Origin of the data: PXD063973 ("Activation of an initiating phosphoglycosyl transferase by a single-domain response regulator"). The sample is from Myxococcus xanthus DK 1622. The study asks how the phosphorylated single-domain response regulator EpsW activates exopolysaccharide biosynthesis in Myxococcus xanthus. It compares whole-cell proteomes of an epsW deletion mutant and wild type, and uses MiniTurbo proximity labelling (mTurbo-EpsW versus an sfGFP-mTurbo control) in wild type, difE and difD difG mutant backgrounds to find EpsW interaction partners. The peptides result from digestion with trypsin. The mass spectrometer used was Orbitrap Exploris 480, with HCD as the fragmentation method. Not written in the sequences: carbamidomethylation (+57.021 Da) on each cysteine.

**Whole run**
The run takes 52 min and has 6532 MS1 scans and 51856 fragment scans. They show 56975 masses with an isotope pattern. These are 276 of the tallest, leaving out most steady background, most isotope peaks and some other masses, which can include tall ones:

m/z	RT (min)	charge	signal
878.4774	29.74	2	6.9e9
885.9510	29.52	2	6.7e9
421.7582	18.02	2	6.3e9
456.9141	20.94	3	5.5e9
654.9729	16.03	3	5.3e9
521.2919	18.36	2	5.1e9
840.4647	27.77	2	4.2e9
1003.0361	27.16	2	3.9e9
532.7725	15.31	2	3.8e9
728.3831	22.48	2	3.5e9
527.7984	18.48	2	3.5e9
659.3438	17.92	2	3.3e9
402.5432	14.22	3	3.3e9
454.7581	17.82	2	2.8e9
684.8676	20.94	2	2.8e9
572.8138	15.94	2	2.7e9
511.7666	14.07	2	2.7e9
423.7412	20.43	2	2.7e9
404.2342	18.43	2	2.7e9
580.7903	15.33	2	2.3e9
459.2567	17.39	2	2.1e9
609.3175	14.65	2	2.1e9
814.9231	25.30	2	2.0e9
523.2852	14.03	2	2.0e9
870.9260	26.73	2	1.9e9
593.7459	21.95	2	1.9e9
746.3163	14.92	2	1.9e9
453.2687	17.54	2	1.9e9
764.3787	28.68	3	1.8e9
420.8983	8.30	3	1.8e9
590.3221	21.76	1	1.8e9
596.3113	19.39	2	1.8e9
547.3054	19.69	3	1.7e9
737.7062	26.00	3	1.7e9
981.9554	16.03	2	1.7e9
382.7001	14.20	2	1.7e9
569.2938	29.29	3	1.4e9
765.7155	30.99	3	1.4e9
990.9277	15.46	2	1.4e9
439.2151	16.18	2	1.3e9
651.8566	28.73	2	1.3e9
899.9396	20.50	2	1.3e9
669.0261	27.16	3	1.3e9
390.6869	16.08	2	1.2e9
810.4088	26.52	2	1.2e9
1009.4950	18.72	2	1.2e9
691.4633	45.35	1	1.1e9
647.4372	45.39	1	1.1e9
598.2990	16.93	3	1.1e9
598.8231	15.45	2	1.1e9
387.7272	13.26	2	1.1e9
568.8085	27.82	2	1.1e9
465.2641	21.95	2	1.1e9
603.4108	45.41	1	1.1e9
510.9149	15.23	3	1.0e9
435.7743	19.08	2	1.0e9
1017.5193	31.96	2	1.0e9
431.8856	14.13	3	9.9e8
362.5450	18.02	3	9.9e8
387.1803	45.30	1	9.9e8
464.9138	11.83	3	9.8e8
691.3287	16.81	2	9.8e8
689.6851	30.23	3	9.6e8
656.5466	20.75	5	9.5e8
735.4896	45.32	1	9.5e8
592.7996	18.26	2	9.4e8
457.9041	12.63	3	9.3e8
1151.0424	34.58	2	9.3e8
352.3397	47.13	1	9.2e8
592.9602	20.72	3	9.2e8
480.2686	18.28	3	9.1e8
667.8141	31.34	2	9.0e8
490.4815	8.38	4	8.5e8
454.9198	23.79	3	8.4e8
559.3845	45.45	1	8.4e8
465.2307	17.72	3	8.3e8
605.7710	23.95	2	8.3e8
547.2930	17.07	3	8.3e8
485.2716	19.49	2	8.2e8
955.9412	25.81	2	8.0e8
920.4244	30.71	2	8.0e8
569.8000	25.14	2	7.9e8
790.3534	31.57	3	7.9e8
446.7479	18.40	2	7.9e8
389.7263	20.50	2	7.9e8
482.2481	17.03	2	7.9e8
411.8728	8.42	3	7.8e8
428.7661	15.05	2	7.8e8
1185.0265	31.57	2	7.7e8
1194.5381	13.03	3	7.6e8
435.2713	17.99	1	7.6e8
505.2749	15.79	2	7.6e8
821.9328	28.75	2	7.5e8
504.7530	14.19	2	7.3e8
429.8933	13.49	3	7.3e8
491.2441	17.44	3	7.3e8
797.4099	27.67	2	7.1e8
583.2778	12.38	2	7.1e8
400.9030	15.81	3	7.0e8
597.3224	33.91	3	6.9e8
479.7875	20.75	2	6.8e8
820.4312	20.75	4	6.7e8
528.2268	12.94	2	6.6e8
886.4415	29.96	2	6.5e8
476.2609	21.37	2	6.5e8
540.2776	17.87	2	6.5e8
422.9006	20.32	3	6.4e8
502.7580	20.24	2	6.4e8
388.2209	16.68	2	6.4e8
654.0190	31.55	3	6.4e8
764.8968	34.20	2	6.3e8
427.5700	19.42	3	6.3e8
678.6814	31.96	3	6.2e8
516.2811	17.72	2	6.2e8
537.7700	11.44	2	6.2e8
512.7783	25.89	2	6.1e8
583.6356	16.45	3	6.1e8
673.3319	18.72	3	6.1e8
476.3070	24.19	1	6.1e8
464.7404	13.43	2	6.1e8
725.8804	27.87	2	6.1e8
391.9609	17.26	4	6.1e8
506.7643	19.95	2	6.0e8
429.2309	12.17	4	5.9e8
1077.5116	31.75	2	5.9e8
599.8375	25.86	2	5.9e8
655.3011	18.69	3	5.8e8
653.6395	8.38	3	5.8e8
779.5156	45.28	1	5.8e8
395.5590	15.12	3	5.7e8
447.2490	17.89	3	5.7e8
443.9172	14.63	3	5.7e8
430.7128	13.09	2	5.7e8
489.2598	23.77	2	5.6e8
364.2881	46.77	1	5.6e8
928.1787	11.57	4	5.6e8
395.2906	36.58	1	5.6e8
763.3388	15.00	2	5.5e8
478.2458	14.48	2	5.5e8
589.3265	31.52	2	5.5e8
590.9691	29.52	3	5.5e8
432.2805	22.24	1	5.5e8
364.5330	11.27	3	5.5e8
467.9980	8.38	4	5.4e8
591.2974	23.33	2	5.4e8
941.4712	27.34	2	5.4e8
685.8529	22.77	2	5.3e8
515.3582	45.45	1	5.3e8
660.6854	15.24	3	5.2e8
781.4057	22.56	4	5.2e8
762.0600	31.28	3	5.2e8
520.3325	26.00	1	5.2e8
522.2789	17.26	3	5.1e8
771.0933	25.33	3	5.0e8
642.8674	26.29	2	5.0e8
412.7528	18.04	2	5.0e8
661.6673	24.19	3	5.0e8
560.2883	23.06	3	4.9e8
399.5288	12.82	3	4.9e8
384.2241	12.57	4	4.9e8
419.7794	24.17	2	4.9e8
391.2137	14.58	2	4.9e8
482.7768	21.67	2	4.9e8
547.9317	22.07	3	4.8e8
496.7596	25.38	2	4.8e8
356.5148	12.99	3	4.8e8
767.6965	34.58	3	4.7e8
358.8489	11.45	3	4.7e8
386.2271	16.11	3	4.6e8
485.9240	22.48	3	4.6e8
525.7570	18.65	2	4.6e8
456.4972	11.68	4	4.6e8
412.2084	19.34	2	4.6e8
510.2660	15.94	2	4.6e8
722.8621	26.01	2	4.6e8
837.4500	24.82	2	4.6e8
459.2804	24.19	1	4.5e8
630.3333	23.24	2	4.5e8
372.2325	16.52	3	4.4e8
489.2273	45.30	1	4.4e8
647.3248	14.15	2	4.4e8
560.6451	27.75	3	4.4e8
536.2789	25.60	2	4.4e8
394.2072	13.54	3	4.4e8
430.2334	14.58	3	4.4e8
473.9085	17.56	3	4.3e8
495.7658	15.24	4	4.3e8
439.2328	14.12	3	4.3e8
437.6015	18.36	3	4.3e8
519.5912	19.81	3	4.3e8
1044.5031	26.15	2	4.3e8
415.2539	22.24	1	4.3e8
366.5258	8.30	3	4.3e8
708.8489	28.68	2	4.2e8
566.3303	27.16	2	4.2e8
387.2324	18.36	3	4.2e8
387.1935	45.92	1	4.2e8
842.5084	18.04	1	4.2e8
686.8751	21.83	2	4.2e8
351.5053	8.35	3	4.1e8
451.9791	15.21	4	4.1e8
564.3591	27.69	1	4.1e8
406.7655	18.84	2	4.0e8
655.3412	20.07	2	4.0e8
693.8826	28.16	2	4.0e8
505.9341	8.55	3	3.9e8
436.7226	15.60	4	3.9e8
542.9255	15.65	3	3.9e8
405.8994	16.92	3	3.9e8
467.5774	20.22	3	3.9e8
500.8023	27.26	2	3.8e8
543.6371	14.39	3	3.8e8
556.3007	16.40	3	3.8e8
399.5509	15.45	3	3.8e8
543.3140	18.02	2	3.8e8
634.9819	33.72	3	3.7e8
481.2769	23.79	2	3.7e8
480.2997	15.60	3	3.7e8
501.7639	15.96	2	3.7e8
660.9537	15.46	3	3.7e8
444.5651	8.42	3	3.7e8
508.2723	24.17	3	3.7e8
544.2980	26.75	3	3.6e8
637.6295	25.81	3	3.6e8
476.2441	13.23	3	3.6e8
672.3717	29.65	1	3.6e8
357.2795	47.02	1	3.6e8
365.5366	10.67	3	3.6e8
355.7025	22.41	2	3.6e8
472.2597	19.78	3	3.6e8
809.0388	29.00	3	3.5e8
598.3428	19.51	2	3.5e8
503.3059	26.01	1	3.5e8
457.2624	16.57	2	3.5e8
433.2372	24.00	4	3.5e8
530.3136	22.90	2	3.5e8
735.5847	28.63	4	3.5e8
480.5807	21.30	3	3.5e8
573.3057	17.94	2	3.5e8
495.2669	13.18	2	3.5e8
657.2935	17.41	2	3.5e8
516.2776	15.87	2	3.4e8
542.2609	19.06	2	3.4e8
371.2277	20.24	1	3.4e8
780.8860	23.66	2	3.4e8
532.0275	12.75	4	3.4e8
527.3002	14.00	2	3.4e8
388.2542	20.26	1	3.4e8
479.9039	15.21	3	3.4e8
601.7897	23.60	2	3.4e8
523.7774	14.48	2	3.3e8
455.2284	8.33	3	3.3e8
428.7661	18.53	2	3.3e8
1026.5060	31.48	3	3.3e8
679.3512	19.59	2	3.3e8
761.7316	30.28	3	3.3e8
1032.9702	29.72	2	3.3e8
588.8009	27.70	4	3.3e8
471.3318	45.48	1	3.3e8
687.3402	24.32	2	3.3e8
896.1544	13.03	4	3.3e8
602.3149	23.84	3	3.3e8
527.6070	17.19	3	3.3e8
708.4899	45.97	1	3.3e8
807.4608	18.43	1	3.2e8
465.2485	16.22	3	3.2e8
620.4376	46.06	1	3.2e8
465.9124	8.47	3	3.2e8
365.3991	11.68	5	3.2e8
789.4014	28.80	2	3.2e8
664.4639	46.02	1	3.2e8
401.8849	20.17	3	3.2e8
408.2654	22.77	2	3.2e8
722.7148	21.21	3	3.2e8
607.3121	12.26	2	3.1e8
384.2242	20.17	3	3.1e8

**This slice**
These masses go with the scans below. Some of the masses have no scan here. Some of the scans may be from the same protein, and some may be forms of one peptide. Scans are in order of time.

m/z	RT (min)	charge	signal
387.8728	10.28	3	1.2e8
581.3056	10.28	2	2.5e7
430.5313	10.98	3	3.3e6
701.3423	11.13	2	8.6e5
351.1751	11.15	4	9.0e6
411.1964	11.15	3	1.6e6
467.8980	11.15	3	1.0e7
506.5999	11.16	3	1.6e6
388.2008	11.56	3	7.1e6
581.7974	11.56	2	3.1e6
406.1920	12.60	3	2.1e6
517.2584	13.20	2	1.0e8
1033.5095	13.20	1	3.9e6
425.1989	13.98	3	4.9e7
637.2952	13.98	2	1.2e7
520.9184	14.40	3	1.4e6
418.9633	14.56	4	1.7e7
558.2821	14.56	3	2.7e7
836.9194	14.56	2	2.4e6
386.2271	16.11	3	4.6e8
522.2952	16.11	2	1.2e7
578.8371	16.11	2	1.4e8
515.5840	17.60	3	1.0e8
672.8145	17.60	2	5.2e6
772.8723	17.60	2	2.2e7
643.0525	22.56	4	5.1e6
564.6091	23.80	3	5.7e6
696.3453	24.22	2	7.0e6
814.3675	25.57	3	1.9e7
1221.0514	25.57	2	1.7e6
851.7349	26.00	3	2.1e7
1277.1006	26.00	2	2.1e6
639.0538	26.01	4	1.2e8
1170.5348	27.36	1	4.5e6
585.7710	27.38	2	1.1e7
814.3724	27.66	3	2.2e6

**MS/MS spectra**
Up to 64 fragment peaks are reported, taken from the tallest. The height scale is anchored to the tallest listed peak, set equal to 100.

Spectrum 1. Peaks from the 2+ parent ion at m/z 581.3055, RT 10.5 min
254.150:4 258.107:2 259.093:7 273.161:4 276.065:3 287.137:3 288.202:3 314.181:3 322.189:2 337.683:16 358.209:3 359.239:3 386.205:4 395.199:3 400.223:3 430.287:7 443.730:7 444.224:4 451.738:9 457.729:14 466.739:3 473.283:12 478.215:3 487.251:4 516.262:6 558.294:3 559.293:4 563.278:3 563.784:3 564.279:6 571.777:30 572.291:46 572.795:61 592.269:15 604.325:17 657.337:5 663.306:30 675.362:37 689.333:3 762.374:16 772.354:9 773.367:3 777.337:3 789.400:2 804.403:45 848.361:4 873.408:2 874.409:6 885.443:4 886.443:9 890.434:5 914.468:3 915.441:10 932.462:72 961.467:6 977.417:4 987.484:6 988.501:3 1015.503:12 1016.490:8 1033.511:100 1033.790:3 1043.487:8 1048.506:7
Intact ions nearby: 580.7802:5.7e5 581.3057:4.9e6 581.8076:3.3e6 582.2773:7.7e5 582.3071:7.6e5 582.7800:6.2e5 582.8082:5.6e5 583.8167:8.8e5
Fragment annotation: 258.107: internal QE, 288.202: y2, 358.209: b3, 359.239: y3, 457.729: y8-18^2, 466.739: y8^2, 473.283: y4, 487.251: b4, 558.294: b5, 572.795: parent-17^2, 604.325: y5, 675.362: y6, 689.333: b6, 804.403: y7, 874.409: b8, 915.441: y8-17, 932.462: y8, 987.484: b9, 1015.503: y9-18, 1016.490: y9-17, 1033.511: y9
Likeliest peptide: KTQEAMNAIR
Confidence in the match: 0.99
Could also be: -
From: PspA/IM30 family protein (MXAN_5703, Q1D0I2)

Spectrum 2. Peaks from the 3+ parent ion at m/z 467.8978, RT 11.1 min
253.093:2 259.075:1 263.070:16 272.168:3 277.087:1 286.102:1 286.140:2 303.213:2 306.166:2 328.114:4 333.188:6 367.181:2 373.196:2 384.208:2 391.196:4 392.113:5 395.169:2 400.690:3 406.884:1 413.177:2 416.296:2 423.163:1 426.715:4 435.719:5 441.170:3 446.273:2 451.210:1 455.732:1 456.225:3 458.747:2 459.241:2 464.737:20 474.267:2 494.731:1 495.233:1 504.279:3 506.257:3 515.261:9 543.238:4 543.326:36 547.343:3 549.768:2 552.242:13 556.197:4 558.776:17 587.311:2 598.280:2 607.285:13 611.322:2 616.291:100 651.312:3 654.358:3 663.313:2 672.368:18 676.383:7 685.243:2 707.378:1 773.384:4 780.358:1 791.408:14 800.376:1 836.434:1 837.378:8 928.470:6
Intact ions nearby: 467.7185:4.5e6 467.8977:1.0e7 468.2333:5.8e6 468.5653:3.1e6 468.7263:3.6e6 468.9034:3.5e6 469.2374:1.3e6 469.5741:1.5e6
Fragment annotation: 253.093: internal HD, 286.140: b3, 303.213: y2, 416.296: y3, 441.170: internal DSTH, 455.732: y7-18^2, 456.225: y7-17^2, 464.737: y7^2, 506.257: y8-18^2, 515.261: y8^2, 547.343: y4, 549.768: y9-18^2, 558.776: y9^2, 607.285: y10-18^2, 616.291: y10^2, 676.383: y5, 791.408: y6, 928.470: y7
Likeliest peptide: GIDSTHDEMLRK
Confidence in the match: 0.99
Could also be: -
From: PspA/IM30 family protein (MXAN_5703, Q1D0I2)

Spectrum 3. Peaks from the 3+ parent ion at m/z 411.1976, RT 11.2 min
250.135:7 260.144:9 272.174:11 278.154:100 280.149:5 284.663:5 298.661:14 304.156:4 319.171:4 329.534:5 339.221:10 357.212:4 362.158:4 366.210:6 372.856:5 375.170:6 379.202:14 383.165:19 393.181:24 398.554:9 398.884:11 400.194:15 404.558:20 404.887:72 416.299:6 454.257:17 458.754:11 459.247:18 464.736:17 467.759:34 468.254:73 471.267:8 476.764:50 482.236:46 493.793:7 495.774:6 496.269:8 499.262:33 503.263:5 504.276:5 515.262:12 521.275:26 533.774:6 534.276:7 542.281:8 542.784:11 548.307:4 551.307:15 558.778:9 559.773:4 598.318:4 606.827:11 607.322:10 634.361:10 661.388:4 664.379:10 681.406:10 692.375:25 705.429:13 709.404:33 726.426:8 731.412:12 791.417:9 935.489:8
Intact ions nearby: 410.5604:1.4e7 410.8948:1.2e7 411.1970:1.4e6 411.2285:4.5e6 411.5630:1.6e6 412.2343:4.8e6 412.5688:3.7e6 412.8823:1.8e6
Relative to scan 2, the neutral mass is about 170.10 Da lighter. The two peak together, so the shorter may have broken off the longer in the ion source. Recurring here: scan 2's y3, y6, y7^2, y8^2 and y9^2.
Fragment annotation: 372.856: y9^3, 416.299: y3, 464.736: y7^2, 515.262: y8^2, 558.778: y9^2, 791.417: y6
Likeliest peptide: DSTHDEMLRK
Confidence in the match: 0.70
Could also be: -
From: PspA/IM30 family protein (MXAN_5703, Q1D0I2), if the peptide is right

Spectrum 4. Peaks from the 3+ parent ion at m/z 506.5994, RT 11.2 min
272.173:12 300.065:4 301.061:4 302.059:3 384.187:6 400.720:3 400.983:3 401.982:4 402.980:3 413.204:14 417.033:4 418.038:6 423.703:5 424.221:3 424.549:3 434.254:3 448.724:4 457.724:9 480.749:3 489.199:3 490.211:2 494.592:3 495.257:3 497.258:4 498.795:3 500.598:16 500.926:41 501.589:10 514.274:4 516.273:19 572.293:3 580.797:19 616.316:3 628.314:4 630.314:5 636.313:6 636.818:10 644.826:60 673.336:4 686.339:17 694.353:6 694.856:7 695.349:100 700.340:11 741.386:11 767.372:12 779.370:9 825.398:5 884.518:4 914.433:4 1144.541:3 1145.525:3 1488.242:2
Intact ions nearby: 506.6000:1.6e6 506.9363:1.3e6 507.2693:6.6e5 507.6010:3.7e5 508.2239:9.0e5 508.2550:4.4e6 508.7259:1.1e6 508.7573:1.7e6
Fragment annotation: 480.749: y8^2, 500.598: parent-18^3, 500.926: parent-17^3, 514.274: y4-17, 516.273: y9^2, 572.293: b10^2, 580.797: y10^2, 628.314: b11-17^2, 636.313: y11-17^2, 636.818: b11^2, 644.826: y11^2, 686.339: y12-18^2, 695.349: y12^2
Likeliest peptide: KTQEAMNAIREAR
Confidence in the match: 0.99
Could also be: -
From: PspA/IM30 family protein (MXAN_5703, Q1D0I2)

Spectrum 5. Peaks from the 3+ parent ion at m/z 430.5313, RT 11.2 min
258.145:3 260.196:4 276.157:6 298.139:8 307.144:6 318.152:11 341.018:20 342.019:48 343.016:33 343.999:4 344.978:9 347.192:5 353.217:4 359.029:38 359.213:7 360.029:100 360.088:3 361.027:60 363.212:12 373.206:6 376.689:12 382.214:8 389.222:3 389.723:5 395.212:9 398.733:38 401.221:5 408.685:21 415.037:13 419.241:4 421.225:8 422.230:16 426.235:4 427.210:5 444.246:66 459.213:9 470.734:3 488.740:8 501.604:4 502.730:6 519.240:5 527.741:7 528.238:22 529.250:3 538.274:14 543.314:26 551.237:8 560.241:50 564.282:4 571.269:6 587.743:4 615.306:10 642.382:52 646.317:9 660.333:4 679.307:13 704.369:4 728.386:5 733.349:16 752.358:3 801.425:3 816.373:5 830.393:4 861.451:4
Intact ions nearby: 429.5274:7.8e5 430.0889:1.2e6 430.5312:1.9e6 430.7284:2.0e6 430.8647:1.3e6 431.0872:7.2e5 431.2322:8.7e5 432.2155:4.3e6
Compared with scan 2, the neutral mass is about 112.10 Da lighter. Moved by the same mass, divided by the ion's charge: that scan's y5 to 564.282 (y4 here), y6 to 679.307 (y5 here), y7 to 816.373 (y6 here), y7^2 to 408.685 (y6^2 here), y8^2 to 459.213 (y7^2 here).
Fragment annotation: 258.145: a3, 376.689: y6-64^2, 408.685: y6^2, 427.210: y7-64^2, 459.213: y7^2, 502.730: y8^2, 528.238: y9-64^2, 551.237: y9-18^2, 560.241: y9^2, 564.282: y4, 679.307: y5, 816.373: y6
Likeliest peptide: GIDSTHDEM(+15.99)LR
Confidence in the match: 0.90
Could also be: -
From: PspA/IM30 family protein (MXAN_5703, Q1D0I2)

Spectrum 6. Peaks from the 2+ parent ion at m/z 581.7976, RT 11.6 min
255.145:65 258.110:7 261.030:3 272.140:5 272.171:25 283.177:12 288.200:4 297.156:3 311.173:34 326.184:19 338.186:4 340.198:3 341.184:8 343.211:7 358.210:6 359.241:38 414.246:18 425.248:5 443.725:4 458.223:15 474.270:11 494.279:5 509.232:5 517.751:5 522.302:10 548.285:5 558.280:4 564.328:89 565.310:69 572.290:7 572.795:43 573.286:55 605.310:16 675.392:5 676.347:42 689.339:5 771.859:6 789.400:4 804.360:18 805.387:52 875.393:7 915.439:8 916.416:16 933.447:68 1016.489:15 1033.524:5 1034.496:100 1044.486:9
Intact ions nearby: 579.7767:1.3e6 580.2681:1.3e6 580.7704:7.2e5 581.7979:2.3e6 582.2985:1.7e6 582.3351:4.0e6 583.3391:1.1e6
Against scan 1, the neutral mass is about 0.98 Da heavier. The peaks in common include scan 1's b3, b6, y2 and y3. Moved by the same mass: that scan's b8 to 875.393, y4 to 474.270, y5 to 605.310, y6 to 676.347, y7 to 805.387.
Fragment annotation: 258.110: internal QE, 288.200: y2, 340.198: b3-18, 341.184: b3-17, 358.210: b3, 359.241: y3, 458.223: y8-18^2, 474.270: y4, 509.232: y9-17^2, 517.751: y9^2, 572.795: parent-18^2, 573.286: parent-17^2, 605.310: y5, 676.347: y6, 689.339: b6, 804.360: b7, 805.387: y7, 875.393: b8, 915.439: y8-18, 916.416: y8-17, 933.447: y8, 1016.489: y9-18, 1034.496: y9
Likeliest peptide: KTQEAMN(+0.98)AIR
Confidence in the match: 0.99
Could also be: -
From: PspA/IM30 family protein (MXAN_5703, Q1D0I2)

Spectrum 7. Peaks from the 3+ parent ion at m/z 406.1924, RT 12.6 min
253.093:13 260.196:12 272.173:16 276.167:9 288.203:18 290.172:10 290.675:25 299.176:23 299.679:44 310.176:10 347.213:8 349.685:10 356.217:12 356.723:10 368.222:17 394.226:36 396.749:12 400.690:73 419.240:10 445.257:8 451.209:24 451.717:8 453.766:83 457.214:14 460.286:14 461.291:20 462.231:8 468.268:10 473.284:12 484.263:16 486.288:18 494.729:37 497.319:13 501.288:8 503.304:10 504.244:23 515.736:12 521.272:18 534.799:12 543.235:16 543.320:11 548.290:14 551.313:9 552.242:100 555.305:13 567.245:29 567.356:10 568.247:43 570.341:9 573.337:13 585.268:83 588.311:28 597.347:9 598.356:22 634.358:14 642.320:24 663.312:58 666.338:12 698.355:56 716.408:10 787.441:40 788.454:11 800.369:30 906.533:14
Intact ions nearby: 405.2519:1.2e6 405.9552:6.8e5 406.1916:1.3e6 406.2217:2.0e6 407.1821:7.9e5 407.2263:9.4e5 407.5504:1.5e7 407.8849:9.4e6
Fragment annotation: 288.203: y2, 400.690: y6^2, 419.240: y3, 451.209: y7^2, 494.729: y8^2, 543.235: y9-18^2, 548.290: y4, 552.242: y9^2, 663.312: y5, 800.369: y6
Likeliest peptide: IDSTHDEMLR
Confidence in the match: 0.99
Could also be: -
From: PspA/IM30 family protein (MXAN_5703, Q1D0I2)

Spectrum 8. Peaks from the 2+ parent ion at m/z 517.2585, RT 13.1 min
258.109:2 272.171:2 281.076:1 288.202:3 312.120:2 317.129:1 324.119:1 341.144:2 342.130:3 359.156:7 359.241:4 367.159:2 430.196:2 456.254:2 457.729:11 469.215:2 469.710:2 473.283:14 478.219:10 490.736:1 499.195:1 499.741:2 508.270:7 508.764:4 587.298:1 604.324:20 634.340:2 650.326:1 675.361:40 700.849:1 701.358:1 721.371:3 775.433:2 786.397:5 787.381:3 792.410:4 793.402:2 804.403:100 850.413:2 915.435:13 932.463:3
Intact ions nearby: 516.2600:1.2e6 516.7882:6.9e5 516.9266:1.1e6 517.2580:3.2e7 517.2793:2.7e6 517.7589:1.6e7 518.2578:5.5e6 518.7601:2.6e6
Compared with scan 1, this peptide measures about 128.09 Da lighter. The peaks in common include that scan's y2, y3, y4, y5, y6, y7 and y8. Shifted by that mass: scan 1's b4 to 359.156 (b3 here), b5 to 430.196 (b4 here).
Fragment annotation: 258.109: internal QE, 288.202: y2, 317.129: internal AMN, 341.144: b3-18, 342.130: b3-17, 359.156: b3, 359.241: y3, 430.196: b4, 456.254: y4-17, 457.729: y8-18^2, 473.283: y4, 587.298: y5-17, 604.324: y5, 675.361: y6, 786.397: y7-18, 787.381: y7-17, 804.403: y7, 915.435: y8-17, 932.463: y8
Likeliest peptide: TQEAMNAIR
Confidence in the match: 0.99
Could also be: -
From: PspA/IM30 family protein (MXAN_5703, Q1D0I2)

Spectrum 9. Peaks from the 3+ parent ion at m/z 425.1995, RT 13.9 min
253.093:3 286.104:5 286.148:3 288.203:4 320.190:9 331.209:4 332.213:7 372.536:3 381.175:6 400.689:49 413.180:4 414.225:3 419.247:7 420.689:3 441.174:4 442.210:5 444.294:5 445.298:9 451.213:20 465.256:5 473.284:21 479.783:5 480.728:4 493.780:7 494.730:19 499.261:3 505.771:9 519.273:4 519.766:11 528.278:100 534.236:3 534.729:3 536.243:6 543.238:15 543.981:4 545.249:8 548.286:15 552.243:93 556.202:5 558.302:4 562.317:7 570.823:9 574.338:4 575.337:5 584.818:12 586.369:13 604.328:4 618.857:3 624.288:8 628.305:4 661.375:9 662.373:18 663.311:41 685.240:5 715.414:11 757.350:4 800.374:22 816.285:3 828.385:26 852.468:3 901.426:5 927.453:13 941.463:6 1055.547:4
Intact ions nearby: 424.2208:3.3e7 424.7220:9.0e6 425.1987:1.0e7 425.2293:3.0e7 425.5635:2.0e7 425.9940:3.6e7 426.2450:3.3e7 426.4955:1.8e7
Compared with scan 5, the neutral mass is about 16.00 Da lighter. Moved by the same mass, divided by the ion's charge: scan 5's y4 to 548.286, y5 to 663.311, y6 to 800.374, y6^2 to 400.689, y7^2 to 451.213.
Fragment annotation: 288.203: y2, 400.689: y6^2, 419.247: y3, 441.174: internal DSTH, 442.210: y7-18^2, 451.213: y7^2, 494.730: y8^2, 543.238: y9-18^2, 548.286: y4, 552.243: y9^2, 663.311: y5, 800.374: y6, 901.426: y7
Likeliest peptide: GIDSTHDEMLR
Confidence in the match: 0.99
Could also be: -
From: PspA/IM30 family protein (MXAN_5703, Q1D0I2)

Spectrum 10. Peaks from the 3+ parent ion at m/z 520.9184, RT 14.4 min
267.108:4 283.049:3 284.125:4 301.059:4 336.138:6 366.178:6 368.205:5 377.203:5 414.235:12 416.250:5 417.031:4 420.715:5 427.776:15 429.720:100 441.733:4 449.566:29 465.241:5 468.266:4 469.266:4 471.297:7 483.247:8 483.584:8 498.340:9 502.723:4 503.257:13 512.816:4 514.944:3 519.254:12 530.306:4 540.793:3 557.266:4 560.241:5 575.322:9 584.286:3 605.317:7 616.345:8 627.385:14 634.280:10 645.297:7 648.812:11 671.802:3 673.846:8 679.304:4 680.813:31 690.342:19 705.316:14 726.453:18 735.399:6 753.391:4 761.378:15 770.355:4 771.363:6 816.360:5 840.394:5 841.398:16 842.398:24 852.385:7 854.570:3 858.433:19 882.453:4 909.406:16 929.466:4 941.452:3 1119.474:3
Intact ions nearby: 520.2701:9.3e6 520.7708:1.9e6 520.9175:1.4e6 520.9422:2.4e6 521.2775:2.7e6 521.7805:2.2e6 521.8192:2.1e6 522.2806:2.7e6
Compared with scan 5, this peptide measures about 271.16 Da heavier. The peaks in common include that scan's y5, y6, y8^2 and y9^2.
Fragment annotation: 502.723: y8^2, 560.241: y9^2, 645.297: y11^2, 648.812: y12-64^2, 671.802: y12-18^2, 679.304: y5, 680.813: y12^2, 816.360: y6, 1119.474: y9
Likeliest peptide: TVAGIDSTHDEM(+15.99)LR
Confidence in the match: 0.65
Could also be: -
From: PspA/IM30 family protein (MXAN_5703, Q1D0I2), if the peptide is right

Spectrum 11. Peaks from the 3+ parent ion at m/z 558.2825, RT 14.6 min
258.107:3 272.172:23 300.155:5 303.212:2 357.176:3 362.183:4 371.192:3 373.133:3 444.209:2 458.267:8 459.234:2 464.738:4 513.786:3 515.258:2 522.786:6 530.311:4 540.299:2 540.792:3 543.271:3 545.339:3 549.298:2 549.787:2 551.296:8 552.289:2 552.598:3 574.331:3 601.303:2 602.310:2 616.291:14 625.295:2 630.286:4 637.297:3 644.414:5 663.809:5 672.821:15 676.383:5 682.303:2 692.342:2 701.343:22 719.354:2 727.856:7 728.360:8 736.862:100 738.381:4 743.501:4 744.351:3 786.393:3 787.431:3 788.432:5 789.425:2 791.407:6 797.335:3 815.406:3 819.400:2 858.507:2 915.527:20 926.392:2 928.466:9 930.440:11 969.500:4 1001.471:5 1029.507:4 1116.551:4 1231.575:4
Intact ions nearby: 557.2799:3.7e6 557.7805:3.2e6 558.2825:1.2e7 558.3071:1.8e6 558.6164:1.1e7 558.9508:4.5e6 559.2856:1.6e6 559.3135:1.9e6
Compared with scan 2, this peptide measures about 271.15 Da heavier. Shared peaks include that scan's y2, y5, y6, y7, y7^2, y8^2 and y10^2.
Fragment annotation: 303.212: y2, 357.176: internal AGID, 464.738: y7^2, 515.258: y8^2, 530.311: y4-17, 552.598: parent-17^3, 616.291: y10^2, 672.821: y11^2, 676.383: y5, 692.342: y12-18^2, 701.343: y12^2, 727.856: y13-18^2, 728.360: y13-17^2, 736.862: y13^2, 786.393: y14^2, 791.407: y6, 928.466: y7, 1029.507: y8, 1116.551: y9, 1231.575: y10
Likeliest peptide: TVAGIDSTHDEMLRK
Confidence in the match: 0.99
Could also be: -
From: PspA/IM30 family protein (MXAN_5703, Q1D0I2)

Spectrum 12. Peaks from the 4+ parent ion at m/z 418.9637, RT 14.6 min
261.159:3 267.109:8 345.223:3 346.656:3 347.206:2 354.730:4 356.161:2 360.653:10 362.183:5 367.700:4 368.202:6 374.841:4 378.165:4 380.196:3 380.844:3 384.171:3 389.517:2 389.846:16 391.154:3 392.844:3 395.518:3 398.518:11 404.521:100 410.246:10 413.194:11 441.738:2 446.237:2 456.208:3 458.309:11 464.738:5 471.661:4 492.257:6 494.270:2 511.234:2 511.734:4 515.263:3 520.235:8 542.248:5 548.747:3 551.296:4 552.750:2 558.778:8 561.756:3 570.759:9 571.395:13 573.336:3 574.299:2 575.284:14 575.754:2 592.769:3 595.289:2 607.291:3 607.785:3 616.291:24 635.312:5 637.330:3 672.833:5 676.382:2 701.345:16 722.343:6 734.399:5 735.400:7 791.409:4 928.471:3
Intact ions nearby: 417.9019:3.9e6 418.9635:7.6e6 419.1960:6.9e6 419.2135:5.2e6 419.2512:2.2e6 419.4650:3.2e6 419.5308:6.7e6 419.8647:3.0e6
The same neutral mass as scan 11, at another charge and at about the same time. Shared peaks include scan 11's y5, y6, y7, y7^2, y8^2, y10^2, y11^2 and y12^2.
Fragment annotation: 464.738: y7^2, 515.263: y8^2, 558.778: y9^2, 607.291: y10-18^2, 616.291: y10^2, 672.833: y11^2, 676.382: y5, 701.345: y12^2, 791.409: y6, 928.471: y7
Likeliest peptide: TVAGIDSTHDEMLRK
Confidence in the match: 0.99
Could also be: -
From: PspA/IM30 family protein (MXAN_5703, Q1D0I2)

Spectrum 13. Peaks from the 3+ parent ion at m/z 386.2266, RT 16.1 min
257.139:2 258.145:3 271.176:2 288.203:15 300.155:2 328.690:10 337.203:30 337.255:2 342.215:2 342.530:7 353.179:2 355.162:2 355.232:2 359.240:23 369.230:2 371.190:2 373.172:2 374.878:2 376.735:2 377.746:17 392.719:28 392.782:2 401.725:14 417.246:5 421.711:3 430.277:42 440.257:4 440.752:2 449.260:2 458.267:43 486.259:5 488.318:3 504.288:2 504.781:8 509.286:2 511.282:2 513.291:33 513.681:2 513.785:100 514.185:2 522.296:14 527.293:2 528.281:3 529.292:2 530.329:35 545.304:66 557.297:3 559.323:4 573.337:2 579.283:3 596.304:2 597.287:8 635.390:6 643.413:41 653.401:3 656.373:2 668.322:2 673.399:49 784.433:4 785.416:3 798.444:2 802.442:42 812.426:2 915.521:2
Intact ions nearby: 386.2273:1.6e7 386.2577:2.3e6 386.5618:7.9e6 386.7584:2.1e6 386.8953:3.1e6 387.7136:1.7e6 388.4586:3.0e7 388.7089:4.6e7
Fragment annotation: 258.145: internal EK, 300.155: internal DAL, 328.690: y6-17^2, 337.203: y6^2, 342.215: y3-17, 353.179: internal QIE-18, 355.162: internal EKD-18, 355.232: b3, 359.240: y3, 371.190: internal QIE, 373.172: internal EKD, 392.719: y7-18^2, 401.725: y7^2, 430.277: y4, 449.260: y8-18^2, 458.267: y8^2, 486.259: internal IEKD, 513.291: y9-18^2, 513.785: y9-17^2, 522.296: y9^2, 527.293: y5-18, 528.281: y5-17, 545.304: y5, 656.373: y6-17, 673.399: y6, 784.433: y7-18, 785.416: y7-17, 802.442: y7, 915.521: y8
Likeliest peptide: LQIEKDALAR
Confidence in the match: 0.85
Could also be: LQIEKDAALR (confidence 0.10)
From: PspA/IM30 family protein (MXAN_5703, Q1D0I2)

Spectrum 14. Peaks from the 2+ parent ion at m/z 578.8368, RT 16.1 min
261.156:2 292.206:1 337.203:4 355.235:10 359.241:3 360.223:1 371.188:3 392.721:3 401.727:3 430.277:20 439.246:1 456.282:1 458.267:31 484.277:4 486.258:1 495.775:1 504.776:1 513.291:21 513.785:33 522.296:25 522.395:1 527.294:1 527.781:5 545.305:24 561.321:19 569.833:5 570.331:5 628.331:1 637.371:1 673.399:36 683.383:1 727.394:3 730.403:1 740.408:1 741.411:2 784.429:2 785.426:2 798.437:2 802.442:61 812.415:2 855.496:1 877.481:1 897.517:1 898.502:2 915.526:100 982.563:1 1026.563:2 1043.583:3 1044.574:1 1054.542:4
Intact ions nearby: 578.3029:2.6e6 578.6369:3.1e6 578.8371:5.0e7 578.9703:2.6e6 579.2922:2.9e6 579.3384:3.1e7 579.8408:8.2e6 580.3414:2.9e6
The same neutral mass as scan 13, in a different charge state and at about the same time. Shared peaks include scan 13's y5, y6, y6^2, y7, y7^2, y8, y8^2 and y9^2.
Fragment annotation: 337.203: y6^2, 355.235: b3, 359.241: y3, 392.721: y7-18^2, 401.727: y7^2, 430.277: y4, 456.282: a4, 458.267: y8^2, 484.277: b4, 486.258: internal IEKD, 513.291: y9-18^2, 513.785: y9-17^2, 522.296: y9^2, 527.294: y5-18, 545.305: y5, 569.833: parent-18^2, 570.331: parent-17^2, 673.399: y6, 727.394: b6, 784.429: y7-18, 798.437: b7, 802.442: y7, 897.517: y8-18, 898.502: y8-17, 915.526: y8, 982.563: b9, 1026.563: y9-17, 1043.583: y9
Likeliest peptide: LQIEKDALAR
Confidence in the match: 0.99
Could also be: -
From: PspA/IM30 family protein (MXAN_5703, Q1D0I2)

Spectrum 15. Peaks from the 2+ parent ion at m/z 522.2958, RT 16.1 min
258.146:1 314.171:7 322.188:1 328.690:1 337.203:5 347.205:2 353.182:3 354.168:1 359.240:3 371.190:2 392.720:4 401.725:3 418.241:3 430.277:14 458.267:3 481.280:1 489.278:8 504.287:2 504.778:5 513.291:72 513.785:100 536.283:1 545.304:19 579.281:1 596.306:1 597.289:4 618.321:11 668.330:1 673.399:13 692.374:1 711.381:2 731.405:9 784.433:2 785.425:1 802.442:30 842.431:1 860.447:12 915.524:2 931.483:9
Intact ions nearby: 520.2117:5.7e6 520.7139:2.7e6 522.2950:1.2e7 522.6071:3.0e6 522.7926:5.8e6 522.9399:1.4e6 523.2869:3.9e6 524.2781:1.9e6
Against scan 13, the neutral mass is about 113.08 Da lighter. The two peak together, so the shorter may have broken off the longer in the ion source. Shared peaks include that scan's y4, y5, y6, y6^2, y7, y7^2, y8 and y8^2.
Fragment annotation: 258.146: internal EK, 328.690: y6-17^2, 337.203: y6^2, 353.182: b3-18, 354.168: b3-17, 359.240: y3, 371.190: b3, 392.720: y7-18^2, 401.725: y7^2, 430.277: y4, 458.267: y8^2, 481.280: b4-18, 513.291: parent-18^2, 513.785: parent-17^2, 545.304: y5, 596.306: b5-18, 597.289: b5-17, 668.330: b6-17, 673.399: y6, 784.433: y7-18, 802.442: y7, 915.524: y8
Likeliest peptide: QIEKDALAR
Confidence in the match: 0.99
Could also be: -
From: PspA/IM30 family protein (MXAN_5703, Q1D0I2)

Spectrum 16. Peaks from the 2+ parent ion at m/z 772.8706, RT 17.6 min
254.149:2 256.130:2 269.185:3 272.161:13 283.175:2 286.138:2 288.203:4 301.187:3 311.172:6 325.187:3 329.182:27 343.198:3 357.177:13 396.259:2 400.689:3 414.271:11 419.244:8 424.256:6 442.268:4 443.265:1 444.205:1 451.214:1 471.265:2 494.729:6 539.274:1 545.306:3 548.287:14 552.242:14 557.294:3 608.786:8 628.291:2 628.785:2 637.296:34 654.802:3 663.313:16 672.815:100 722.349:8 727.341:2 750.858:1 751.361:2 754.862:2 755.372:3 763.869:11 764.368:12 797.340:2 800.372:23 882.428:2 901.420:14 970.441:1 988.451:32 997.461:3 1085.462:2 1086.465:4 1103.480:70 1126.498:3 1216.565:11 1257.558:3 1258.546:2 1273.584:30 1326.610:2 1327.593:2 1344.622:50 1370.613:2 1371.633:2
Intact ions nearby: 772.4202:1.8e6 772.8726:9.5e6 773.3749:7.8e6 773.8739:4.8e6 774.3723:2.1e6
Relative to scan 11, the neutral mass is about 128.10 Da lighter. Shifted by that mass, divided by the ion's charge: scan 11's y5 to 548.287 (y4 here), y6 to 663.313 (y5 here), y7 to 800.372 (y6 here), y8 to 901.420 (y7 here), y8^2 to 451.214 (y7^2 here).
Fragment annotation: 254.149: b3-18, 272.161: b3, 286.138: internal GID, 288.203: y2, 301.187: a4, 311.172: b4-18, 329.182: b4, 357.177: internal AGID, 414.271: a5, 419.244: y3, 424.256: b5-18, 442.268: b5, 451.214: y7^2, 494.729: y8^2, 548.287: y4, 552.242: y9^2, 557.294: b6, 608.786: y10^2, 628.291: y11-18^2, 628.785: y11-17^2, 637.296: y11^2, 663.313: y5, 672.815: y12^2, 722.349: y13^2, 763.869: parent-18^2, 764.368: parent-18^2 iso1, 800.372: y6, 882.428: b9, 901.420: y7, 970.441: y8-18, 988.451: y8, 997.461: b10, 1085.462: y9-18, 1103.480: y9, 1126.498: b11, 1216.565: y10, 1273.584: y11, 1326.610: y12-18, 1327.593: y12-17, 1344.622: y12
Likeliest peptide: TVAGIDSTHDEMLR
Confidence in the match: 0.99
Could also be: -
From: PspA/IM30 family protein (MXAN_5703, Q1D0I2)

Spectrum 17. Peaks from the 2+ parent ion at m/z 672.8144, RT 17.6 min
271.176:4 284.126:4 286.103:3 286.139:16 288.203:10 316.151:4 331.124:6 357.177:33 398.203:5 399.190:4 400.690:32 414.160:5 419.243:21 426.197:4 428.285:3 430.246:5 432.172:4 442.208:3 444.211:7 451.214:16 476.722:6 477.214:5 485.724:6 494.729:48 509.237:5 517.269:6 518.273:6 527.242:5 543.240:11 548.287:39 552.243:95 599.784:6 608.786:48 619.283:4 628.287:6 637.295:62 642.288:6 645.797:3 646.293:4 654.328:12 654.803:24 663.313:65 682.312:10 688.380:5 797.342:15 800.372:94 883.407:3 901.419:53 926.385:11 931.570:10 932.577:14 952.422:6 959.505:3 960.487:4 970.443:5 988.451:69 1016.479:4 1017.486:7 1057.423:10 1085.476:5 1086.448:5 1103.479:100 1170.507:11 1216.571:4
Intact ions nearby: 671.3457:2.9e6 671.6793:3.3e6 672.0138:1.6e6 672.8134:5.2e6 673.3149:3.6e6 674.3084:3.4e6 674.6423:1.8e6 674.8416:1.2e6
Compared with scan 9, this peptide measures about 71.04 Da heavier. Recurring here: that scan's y4, y5, y6, y6^2, y7, y7^2, y8^2 and y9^2.
Fragment annotation: 271.176: y2-17, 286.139: internal GID, 288.203: y2, 316.151: internal IDS, 357.177: b4, 400.690: y6^2, 419.243: y3, 426.197: b5-18, 442.208: y7-18^2, 444.211: b5, 451.214: y7^2, 485.724: y8-18^2, 494.729: y8^2, 527.242: b6-18, 543.240: y9-18^2, 548.287: y4, 552.243: y9^2, 599.784: y10-18^2, 608.786: y10^2, 628.287: y11-18^2, 637.295: y11^2, 646.293: y5-17, 663.313: y5, 682.312: b7, 797.342: b8, 800.372: y6, 883.407: y7-18, 901.419: y7, 926.385: b9, 970.443: y8-18, 988.451: y8, 1057.423: b10, 1085.476: y9-18, 1086.448: y9-17, 1103.479: y9, 1170.507: b11, 1216.571: y10
Likeliest peptide: AGIDSTHDEMLR
Confidence in the match: 0.99
Could also be: -
From: PspA/IM30 family protein (MXAN_5703, Q1D0I2)

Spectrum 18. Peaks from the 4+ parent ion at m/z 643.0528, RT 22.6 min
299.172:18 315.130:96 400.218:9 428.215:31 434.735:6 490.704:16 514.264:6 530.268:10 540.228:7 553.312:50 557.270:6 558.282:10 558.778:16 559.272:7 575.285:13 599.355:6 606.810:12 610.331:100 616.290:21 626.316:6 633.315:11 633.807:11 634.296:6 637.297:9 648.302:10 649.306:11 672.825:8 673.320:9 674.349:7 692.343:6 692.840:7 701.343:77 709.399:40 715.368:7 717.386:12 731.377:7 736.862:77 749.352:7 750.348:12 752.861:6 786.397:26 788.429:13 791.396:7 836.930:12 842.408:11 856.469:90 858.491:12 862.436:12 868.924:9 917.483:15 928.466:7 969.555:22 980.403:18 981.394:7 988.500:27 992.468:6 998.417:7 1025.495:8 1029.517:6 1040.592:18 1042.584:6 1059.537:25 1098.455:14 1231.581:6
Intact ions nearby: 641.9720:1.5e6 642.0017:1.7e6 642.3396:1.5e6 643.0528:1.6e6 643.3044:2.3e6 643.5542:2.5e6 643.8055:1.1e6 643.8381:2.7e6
Against scan 12, this peptide measures about 896.36 Da heavier. The peaks in common include that scan's y7, y9^2, y10^2, y11^2 and y12^2.
Fragment annotation: 558.282: y15^3, 558.778: y9^2, 616.290: y10^2, 672.825: y11^2, 692.343: y12-18^2, 692.840: y12-18^2 iso1, 701.343: y12^2, 736.862: y13^2, 786.397: y14^2, 836.930: y15^2, 928.466: y7, 980.403: b9-18, 998.417: b9, 1029.517: y8, 1231.581: y10
Likeliest peptide: VADTM(+15.99)ESFTVAGIDSTHDEMLRK
Confidence in the match: 0.90
Could also be: -
From: PspA/IM30 family protein (MXAN_5703, Q1D0I2)

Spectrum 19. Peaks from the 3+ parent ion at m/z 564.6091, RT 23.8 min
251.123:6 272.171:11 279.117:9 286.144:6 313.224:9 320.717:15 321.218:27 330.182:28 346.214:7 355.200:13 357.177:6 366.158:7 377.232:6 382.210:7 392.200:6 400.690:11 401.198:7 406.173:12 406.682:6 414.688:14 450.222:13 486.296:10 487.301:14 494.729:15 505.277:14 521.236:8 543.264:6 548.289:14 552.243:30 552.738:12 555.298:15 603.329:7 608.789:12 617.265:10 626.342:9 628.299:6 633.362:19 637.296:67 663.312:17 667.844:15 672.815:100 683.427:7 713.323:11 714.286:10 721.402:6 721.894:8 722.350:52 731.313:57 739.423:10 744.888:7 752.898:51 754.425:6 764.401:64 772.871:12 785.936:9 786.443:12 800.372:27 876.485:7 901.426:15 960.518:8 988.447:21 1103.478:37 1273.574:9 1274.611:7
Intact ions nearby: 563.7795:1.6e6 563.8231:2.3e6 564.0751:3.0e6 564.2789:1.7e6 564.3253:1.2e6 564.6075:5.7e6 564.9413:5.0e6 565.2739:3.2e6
Compared with scan 16, the neutral mass is about 147.08 Da heavier. Recurring here: scan 16's y7, y8, y8^2, y9, y9^2, y10^2, y12^2 and y13^2. Moved by the same mass: that scan's b11 to 1273.574 (b12 here).
Fragment annotation: 330.182: b3-18, 357.177: internal AGID, 400.690: y6^2, 494.729: y8^2, 548.289: y4, 552.243: y9^2, 608.789: y10^2, 628.299: y11-18^2, 637.296: b12^2, 663.312: y5, 672.815: y12^2, 722.350: y13^2, 772.871: y14^2, 800.372: y6, 901.426: y7, 988.447: y8, 1103.478: y9, 1273.574: b12
Likeliest peptide: FTVAGIDSTHDEMLR
Confidence in the match: 0.99
Could also be: -
From: PspA/IM30 family protein (MXAN_5703, Q1D0I2)

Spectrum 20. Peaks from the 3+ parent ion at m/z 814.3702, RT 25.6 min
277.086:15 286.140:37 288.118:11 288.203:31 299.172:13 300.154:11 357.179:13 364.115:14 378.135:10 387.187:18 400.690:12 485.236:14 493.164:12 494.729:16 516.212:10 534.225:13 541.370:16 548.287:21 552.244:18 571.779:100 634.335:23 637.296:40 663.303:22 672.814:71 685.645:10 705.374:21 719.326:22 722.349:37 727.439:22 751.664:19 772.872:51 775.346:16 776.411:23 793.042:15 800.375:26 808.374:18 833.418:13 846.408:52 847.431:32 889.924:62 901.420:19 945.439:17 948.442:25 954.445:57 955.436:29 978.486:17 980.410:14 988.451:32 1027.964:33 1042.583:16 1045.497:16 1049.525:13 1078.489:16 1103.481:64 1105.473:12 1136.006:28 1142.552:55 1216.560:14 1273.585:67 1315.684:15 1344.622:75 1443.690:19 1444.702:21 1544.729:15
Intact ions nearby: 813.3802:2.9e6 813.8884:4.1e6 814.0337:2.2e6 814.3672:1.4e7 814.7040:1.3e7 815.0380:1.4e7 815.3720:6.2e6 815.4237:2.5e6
Against scan 18, the neutral mass is about 128.09 Da lighter. Moved by the same mass, divided by the ion's charge: scan 18's y7 to 800.375 (y6 here), y8 to 901.420 (y7 here), y9^2 to 494.729 (y8^2 here), y10 to 1103.481 (y9 here), y10^2 to 552.244 (y9^2 here).
Fragment annotation: 277.086: internal M(+15.99)E, 286.140: b3, 288.118: internal ADT, 288.203: y2, 364.115: internal DTM(+15.99), 378.135: internal TM(+15.99)E, 387.187: b4, 400.690: y6^2, 494.729: y8^2, 516.212: b5-18, 534.225: b5, 548.287: y4, 552.244: y9^2, 637.296: y11^2, 672.814: y12^2, 719.326: y19^3, 722.349: y13^2, 772.872: y14^2, 793.042: parent-64^3, 800.375: y6, 808.374: parent-18^3, 846.408: y15^2, 889.924: y16^2, 901.420: y7, 945.439: y17-18^2, 954.445: y17^2, 980.410: b9-18, 988.451: y8, 1027.964: y18^2, 1078.489: y19^2, 1103.481: y9, 1136.006: y20^2, 1216.560: y10, 1273.585: y11, 1344.622: y12, 1443.690: y13, 1444.702: y13 iso1, 1544.729: y14
Likeliest peptide: VADTM(+15.99)ESFTVAGIDSTHDEMLR
Confidence in the match: 0.99
Could also be: -
From: PspA/IM30 family protein (MXAN_5703, Q1D0I2)
Probably co-isolated: GELGQPPNGFPEDLR, charge 2, m/z 813.40; its peaks: 300.154: b3, 357.179: b4, 485.236: b5, 833.418: y7

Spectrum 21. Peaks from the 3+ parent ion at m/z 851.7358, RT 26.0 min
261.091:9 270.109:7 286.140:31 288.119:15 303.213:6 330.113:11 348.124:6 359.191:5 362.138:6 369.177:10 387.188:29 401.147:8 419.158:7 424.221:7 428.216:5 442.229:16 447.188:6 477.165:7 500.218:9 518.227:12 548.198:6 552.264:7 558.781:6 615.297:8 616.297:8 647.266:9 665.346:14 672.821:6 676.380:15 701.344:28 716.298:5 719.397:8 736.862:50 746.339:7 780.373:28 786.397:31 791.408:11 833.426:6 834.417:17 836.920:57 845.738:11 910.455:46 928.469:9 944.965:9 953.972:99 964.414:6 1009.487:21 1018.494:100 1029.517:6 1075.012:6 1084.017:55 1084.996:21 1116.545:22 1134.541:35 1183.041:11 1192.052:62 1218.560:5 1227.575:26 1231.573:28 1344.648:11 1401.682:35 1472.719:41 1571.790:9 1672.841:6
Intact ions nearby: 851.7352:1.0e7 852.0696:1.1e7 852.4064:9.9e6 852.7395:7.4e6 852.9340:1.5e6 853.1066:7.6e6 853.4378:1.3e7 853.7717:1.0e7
Compared with scan 18, the neutral mass is about 16.00 Da lighter. Shared peaks include scan 18's y8, y9^2, y10, y10^2, y12^2, y13^2, y14^2 and y15^2.
Fragment annotation: 261.091: internal ME, 270.109: internal ADT-18, 286.140: b3, 288.119: internal ADT, 303.213: y2, 330.113: internal DTM-18, 348.124: internal DTM, 359.191: a4, 362.138: internal TME, 369.177: b4-18, 387.188: b4, 419.158: internal ADTM, 477.165: internal DTME, 500.218: b5-18, 518.227: b5, 558.781: y9^2, 616.297: y10^2, 647.266: b6, 676.380: y5, 701.344: y12^2, 716.298: b7-18, 736.862: y13^2, 786.397: y14^2, 791.408: y6, 836.920: y15^2, 845.738: parent-18^3, 910.455: y16^2, 928.469: y7, 944.965: y17-18^2, 953.972: y17^2, 964.414: b9-18, 1009.487: y18-18^2, 1018.494: y18^2, 1029.517: y8, 1075.012: y19-18^2, 1084.017: y19^2, 1116.545: y9, 1134.541: y20^2, 1183.041: y21-18^2, 1192.052: y21^2, 1218.560: y22-18^2, 1227.575: y22^2, 1231.573: y10, 1344.648: y11, 1401.682: y12, 1472.719: y13, 1571.790: y14, 1672.841: y15
Likeliest peptide: VADTMESFTVAGIDSTHDEMLRK
Confidence in the match: 0.99
Could also be: -
From: PspA/IM30 family protein (MXAN_5703, Q1D0I2)

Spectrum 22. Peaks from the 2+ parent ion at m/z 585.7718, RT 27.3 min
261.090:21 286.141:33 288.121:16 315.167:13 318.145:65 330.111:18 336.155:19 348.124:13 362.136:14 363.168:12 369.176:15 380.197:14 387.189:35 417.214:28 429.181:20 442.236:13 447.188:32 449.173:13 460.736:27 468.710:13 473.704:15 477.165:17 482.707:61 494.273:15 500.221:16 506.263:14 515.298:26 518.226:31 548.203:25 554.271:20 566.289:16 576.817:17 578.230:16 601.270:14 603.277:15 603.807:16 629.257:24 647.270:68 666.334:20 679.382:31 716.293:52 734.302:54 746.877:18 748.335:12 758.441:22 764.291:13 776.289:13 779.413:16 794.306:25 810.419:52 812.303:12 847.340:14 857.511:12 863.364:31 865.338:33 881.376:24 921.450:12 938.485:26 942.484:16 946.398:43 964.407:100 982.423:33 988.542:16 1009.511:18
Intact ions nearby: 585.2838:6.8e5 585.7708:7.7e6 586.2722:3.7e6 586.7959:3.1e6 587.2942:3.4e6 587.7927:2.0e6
Relative to scan 21, the neutral mass is about 1382.66 Da lighter. Recurring here: that scan's b3, b4, b5 and b6.
Fragment annotation: 286.141: b3, 288.121: internal ADT, 318.145: internal SFT-18, 330.111: internal DTM-18, 336.155: internal SFT, 348.124: internal DTM, 362.136: internal TME, 369.176: b4-18, 387.189: b4, 449.173: internal TMES, 477.165: internal DTME, 500.221: b5-18, 506.263: y5-18, 518.226: b5, 629.257: b6-18, 647.270: b6, 716.293: b7-18, 734.302: b7, 863.364: b8-18, 881.376: b8, 964.407: b9-18, 982.423: b9
Likeliest peptide: VADTMESFTVA
Confidence in the match: 0.99
Could also be: -
From: PspA/IM30 family protein (MXAN_5703, Q1D0I2)

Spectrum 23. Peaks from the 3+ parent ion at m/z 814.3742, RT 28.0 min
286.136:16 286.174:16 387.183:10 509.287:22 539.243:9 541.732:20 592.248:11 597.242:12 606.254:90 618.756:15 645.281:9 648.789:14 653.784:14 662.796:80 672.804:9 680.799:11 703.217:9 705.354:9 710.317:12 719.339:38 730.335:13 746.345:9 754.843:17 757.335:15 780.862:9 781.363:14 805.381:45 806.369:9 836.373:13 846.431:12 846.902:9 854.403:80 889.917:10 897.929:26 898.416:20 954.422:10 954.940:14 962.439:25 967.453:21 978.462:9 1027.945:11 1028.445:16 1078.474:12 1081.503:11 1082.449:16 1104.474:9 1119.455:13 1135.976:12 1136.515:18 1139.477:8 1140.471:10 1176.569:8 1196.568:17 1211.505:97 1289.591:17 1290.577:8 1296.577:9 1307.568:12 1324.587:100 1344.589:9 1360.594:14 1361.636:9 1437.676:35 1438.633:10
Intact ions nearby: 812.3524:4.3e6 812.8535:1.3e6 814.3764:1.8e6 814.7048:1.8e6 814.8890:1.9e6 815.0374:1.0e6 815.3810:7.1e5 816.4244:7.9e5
Same precursor as scan 20, but 2 min later. A modification may sit on another residue here, which would move the fragments between the two sites. Recurring here: scan 20's b3, b4, y18^2 and y19^2.
Fragment annotation: 286.136: b3, 387.183: b4, 645.281: y11^2, 680.799: y12^2, 730.335: y13^2, 780.862: y14^2, 781.363: y14^2 iso1, 854.403: y15^2, 897.929: y16^2, 962.439: y17^2, 1027.945: y18^2, 1028.445: y18^2 iso1, 1078.474: y19^2, 1081.503: b10, 1119.455: y9, 1135.976: y20^2, 1289.591: y11, 1360.594: y12, 1437.676: b14
Likeliest peptide: VADTMESFTVAGIDSTHDEM(+15.99)LR
Confidence in the match: 0.90
Could also be: -
From: PspA/IM30 family protein (MXAN_5703, Q1D0I2)

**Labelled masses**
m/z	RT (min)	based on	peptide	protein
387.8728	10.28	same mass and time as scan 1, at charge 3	KTQEAMNAIR	PspA/IM30 family protein (Q1D0I2)
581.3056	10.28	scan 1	KTQEAMNAIR	PspA/IM30 family protein (Q1D0I2)
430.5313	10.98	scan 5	GIDSTHDEM(+15.99)LR	PspA/IM30 family protein (Q1D0I2)
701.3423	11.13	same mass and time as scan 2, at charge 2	GIDSTHDEMLRK	PspA/IM30 family protein (Q1D0I2)
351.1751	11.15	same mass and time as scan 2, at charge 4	GIDSTHDEMLRK	PspA/IM30 family protein (Q1D0I2)
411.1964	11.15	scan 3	DSTHDEMLRK (uncertain)	PspA/IM30 family protein (Q1D0I2), if the peptide is right
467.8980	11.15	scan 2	GIDSTHDEMLRK	PspA/IM30 family protein (Q1D0I2)
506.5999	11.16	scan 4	KTQEAMNAIREAR	PspA/IM30 family protein (Q1D0I2)
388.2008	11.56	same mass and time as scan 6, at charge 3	KTQEAMN(+0.98)AIR	PspA/IM30 family protein (Q1D0I2)
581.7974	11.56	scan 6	KTQEAMN(+0.98)AIR	PspA/IM30 family protein (Q1D0I2)
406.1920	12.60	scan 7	IDSTHDEMLR	PspA/IM30 family protein (Q1D0I2)
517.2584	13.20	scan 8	TQEAMNAIR	PspA/IM30 family protein (Q1D0I2)
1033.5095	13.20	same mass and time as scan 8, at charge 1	TQEAMNAIR	PspA/IM30 family protein (Q1D0I2)
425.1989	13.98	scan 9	GIDSTHDEMLR	PspA/IM30 family protein (Q1D0I2)
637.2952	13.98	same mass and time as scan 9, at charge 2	GIDSTHDEMLR	PspA/IM30 family protein (Q1D0I2)
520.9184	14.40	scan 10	TVAGIDSTHDEM(+15.99)LR (uncertain)	PspA/IM30 family protein (Q1D0I2), if the peptide is right
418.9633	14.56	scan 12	TVAGIDSTHDEMLRK	PspA/IM30 family protein (Q1D0I2)
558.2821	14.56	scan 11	TVAGIDSTHDEMLRK	PspA/IM30 family protein (Q1D0I2)
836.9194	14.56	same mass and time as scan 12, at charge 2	TVAGIDSTHDEMLRK	PspA/IM30 family protein (Q1D0I2)
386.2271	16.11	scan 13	LQIEKDALAR	PspA/IM30 family protein (Q1D0I2)
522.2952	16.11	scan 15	QIEKDALAR	PspA/IM30 family protein (Q1D0I2)
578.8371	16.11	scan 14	LQIEKDALAR	PspA/IM30 family protein (Q1D0I2)
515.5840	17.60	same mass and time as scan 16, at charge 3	TVAGIDSTHDEMLR	PspA/IM30 family protein (Q1D0I2)
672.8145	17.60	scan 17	AGIDSTHDEMLR	PspA/IM30 family protein (Q1D0I2)
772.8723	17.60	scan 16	TVAGIDSTHDEMLR	PspA/IM30 family protein (Q1D0I2)
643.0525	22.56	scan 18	VADTM(+15.99)ESFTVAGIDSTHDEMLRK	PspA/IM30 family protein (Q1D0I2)
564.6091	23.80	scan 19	FTVAGIDSTHDEMLR	PspA/IM30 family protein (Q1D0I2)
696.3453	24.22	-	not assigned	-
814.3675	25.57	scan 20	VADTM(+15.99)ESFTVAGIDSTHDEMLR	PspA/IM30 family protein (Q1D0I2)
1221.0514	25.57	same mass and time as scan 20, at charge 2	VADTM(+15.99)ESFTVAGIDSTHDEMLR	PspA/IM30 family protein (Q1D0I2)
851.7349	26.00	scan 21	VADTMESFTVAGIDSTHDEMLRK	PspA/IM30 family protein (Q1D0I2)
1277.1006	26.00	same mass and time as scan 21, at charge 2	VADTMESFTVAGIDSTHDEMLRK	PspA/IM30 family protein (Q1D0I2)
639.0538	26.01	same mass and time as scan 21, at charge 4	VADTMESFTVAGIDSTHDEMLRK	PspA/IM30 family protein (Q1D0I2)
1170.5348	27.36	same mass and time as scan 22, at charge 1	VADTMESFTVA	PspA/IM30 family protein (Q1D0I2)
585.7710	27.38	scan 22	VADTMESFTVA	PspA/IM30 family protein (Q1D0I2)
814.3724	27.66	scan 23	VADTMESFTVAGIDSTHDEM(+15.99)LR	PspA/IM30 family protein (Q1D0I2)

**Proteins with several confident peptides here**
- Scans 1, 2, 4, 5, 6, 7, 8, 9, 11, 12, 13, 14, 15, 16, 17, 18, 19, 20, 21, 22 and 23: 15 peptides of PspA/IM30 family protein (MXAN_5703, Q1D0I2). These scans cover residues 92-101, 130-142 and 150-172 of its 245 residues. Scans 3 and 10 may belong here too.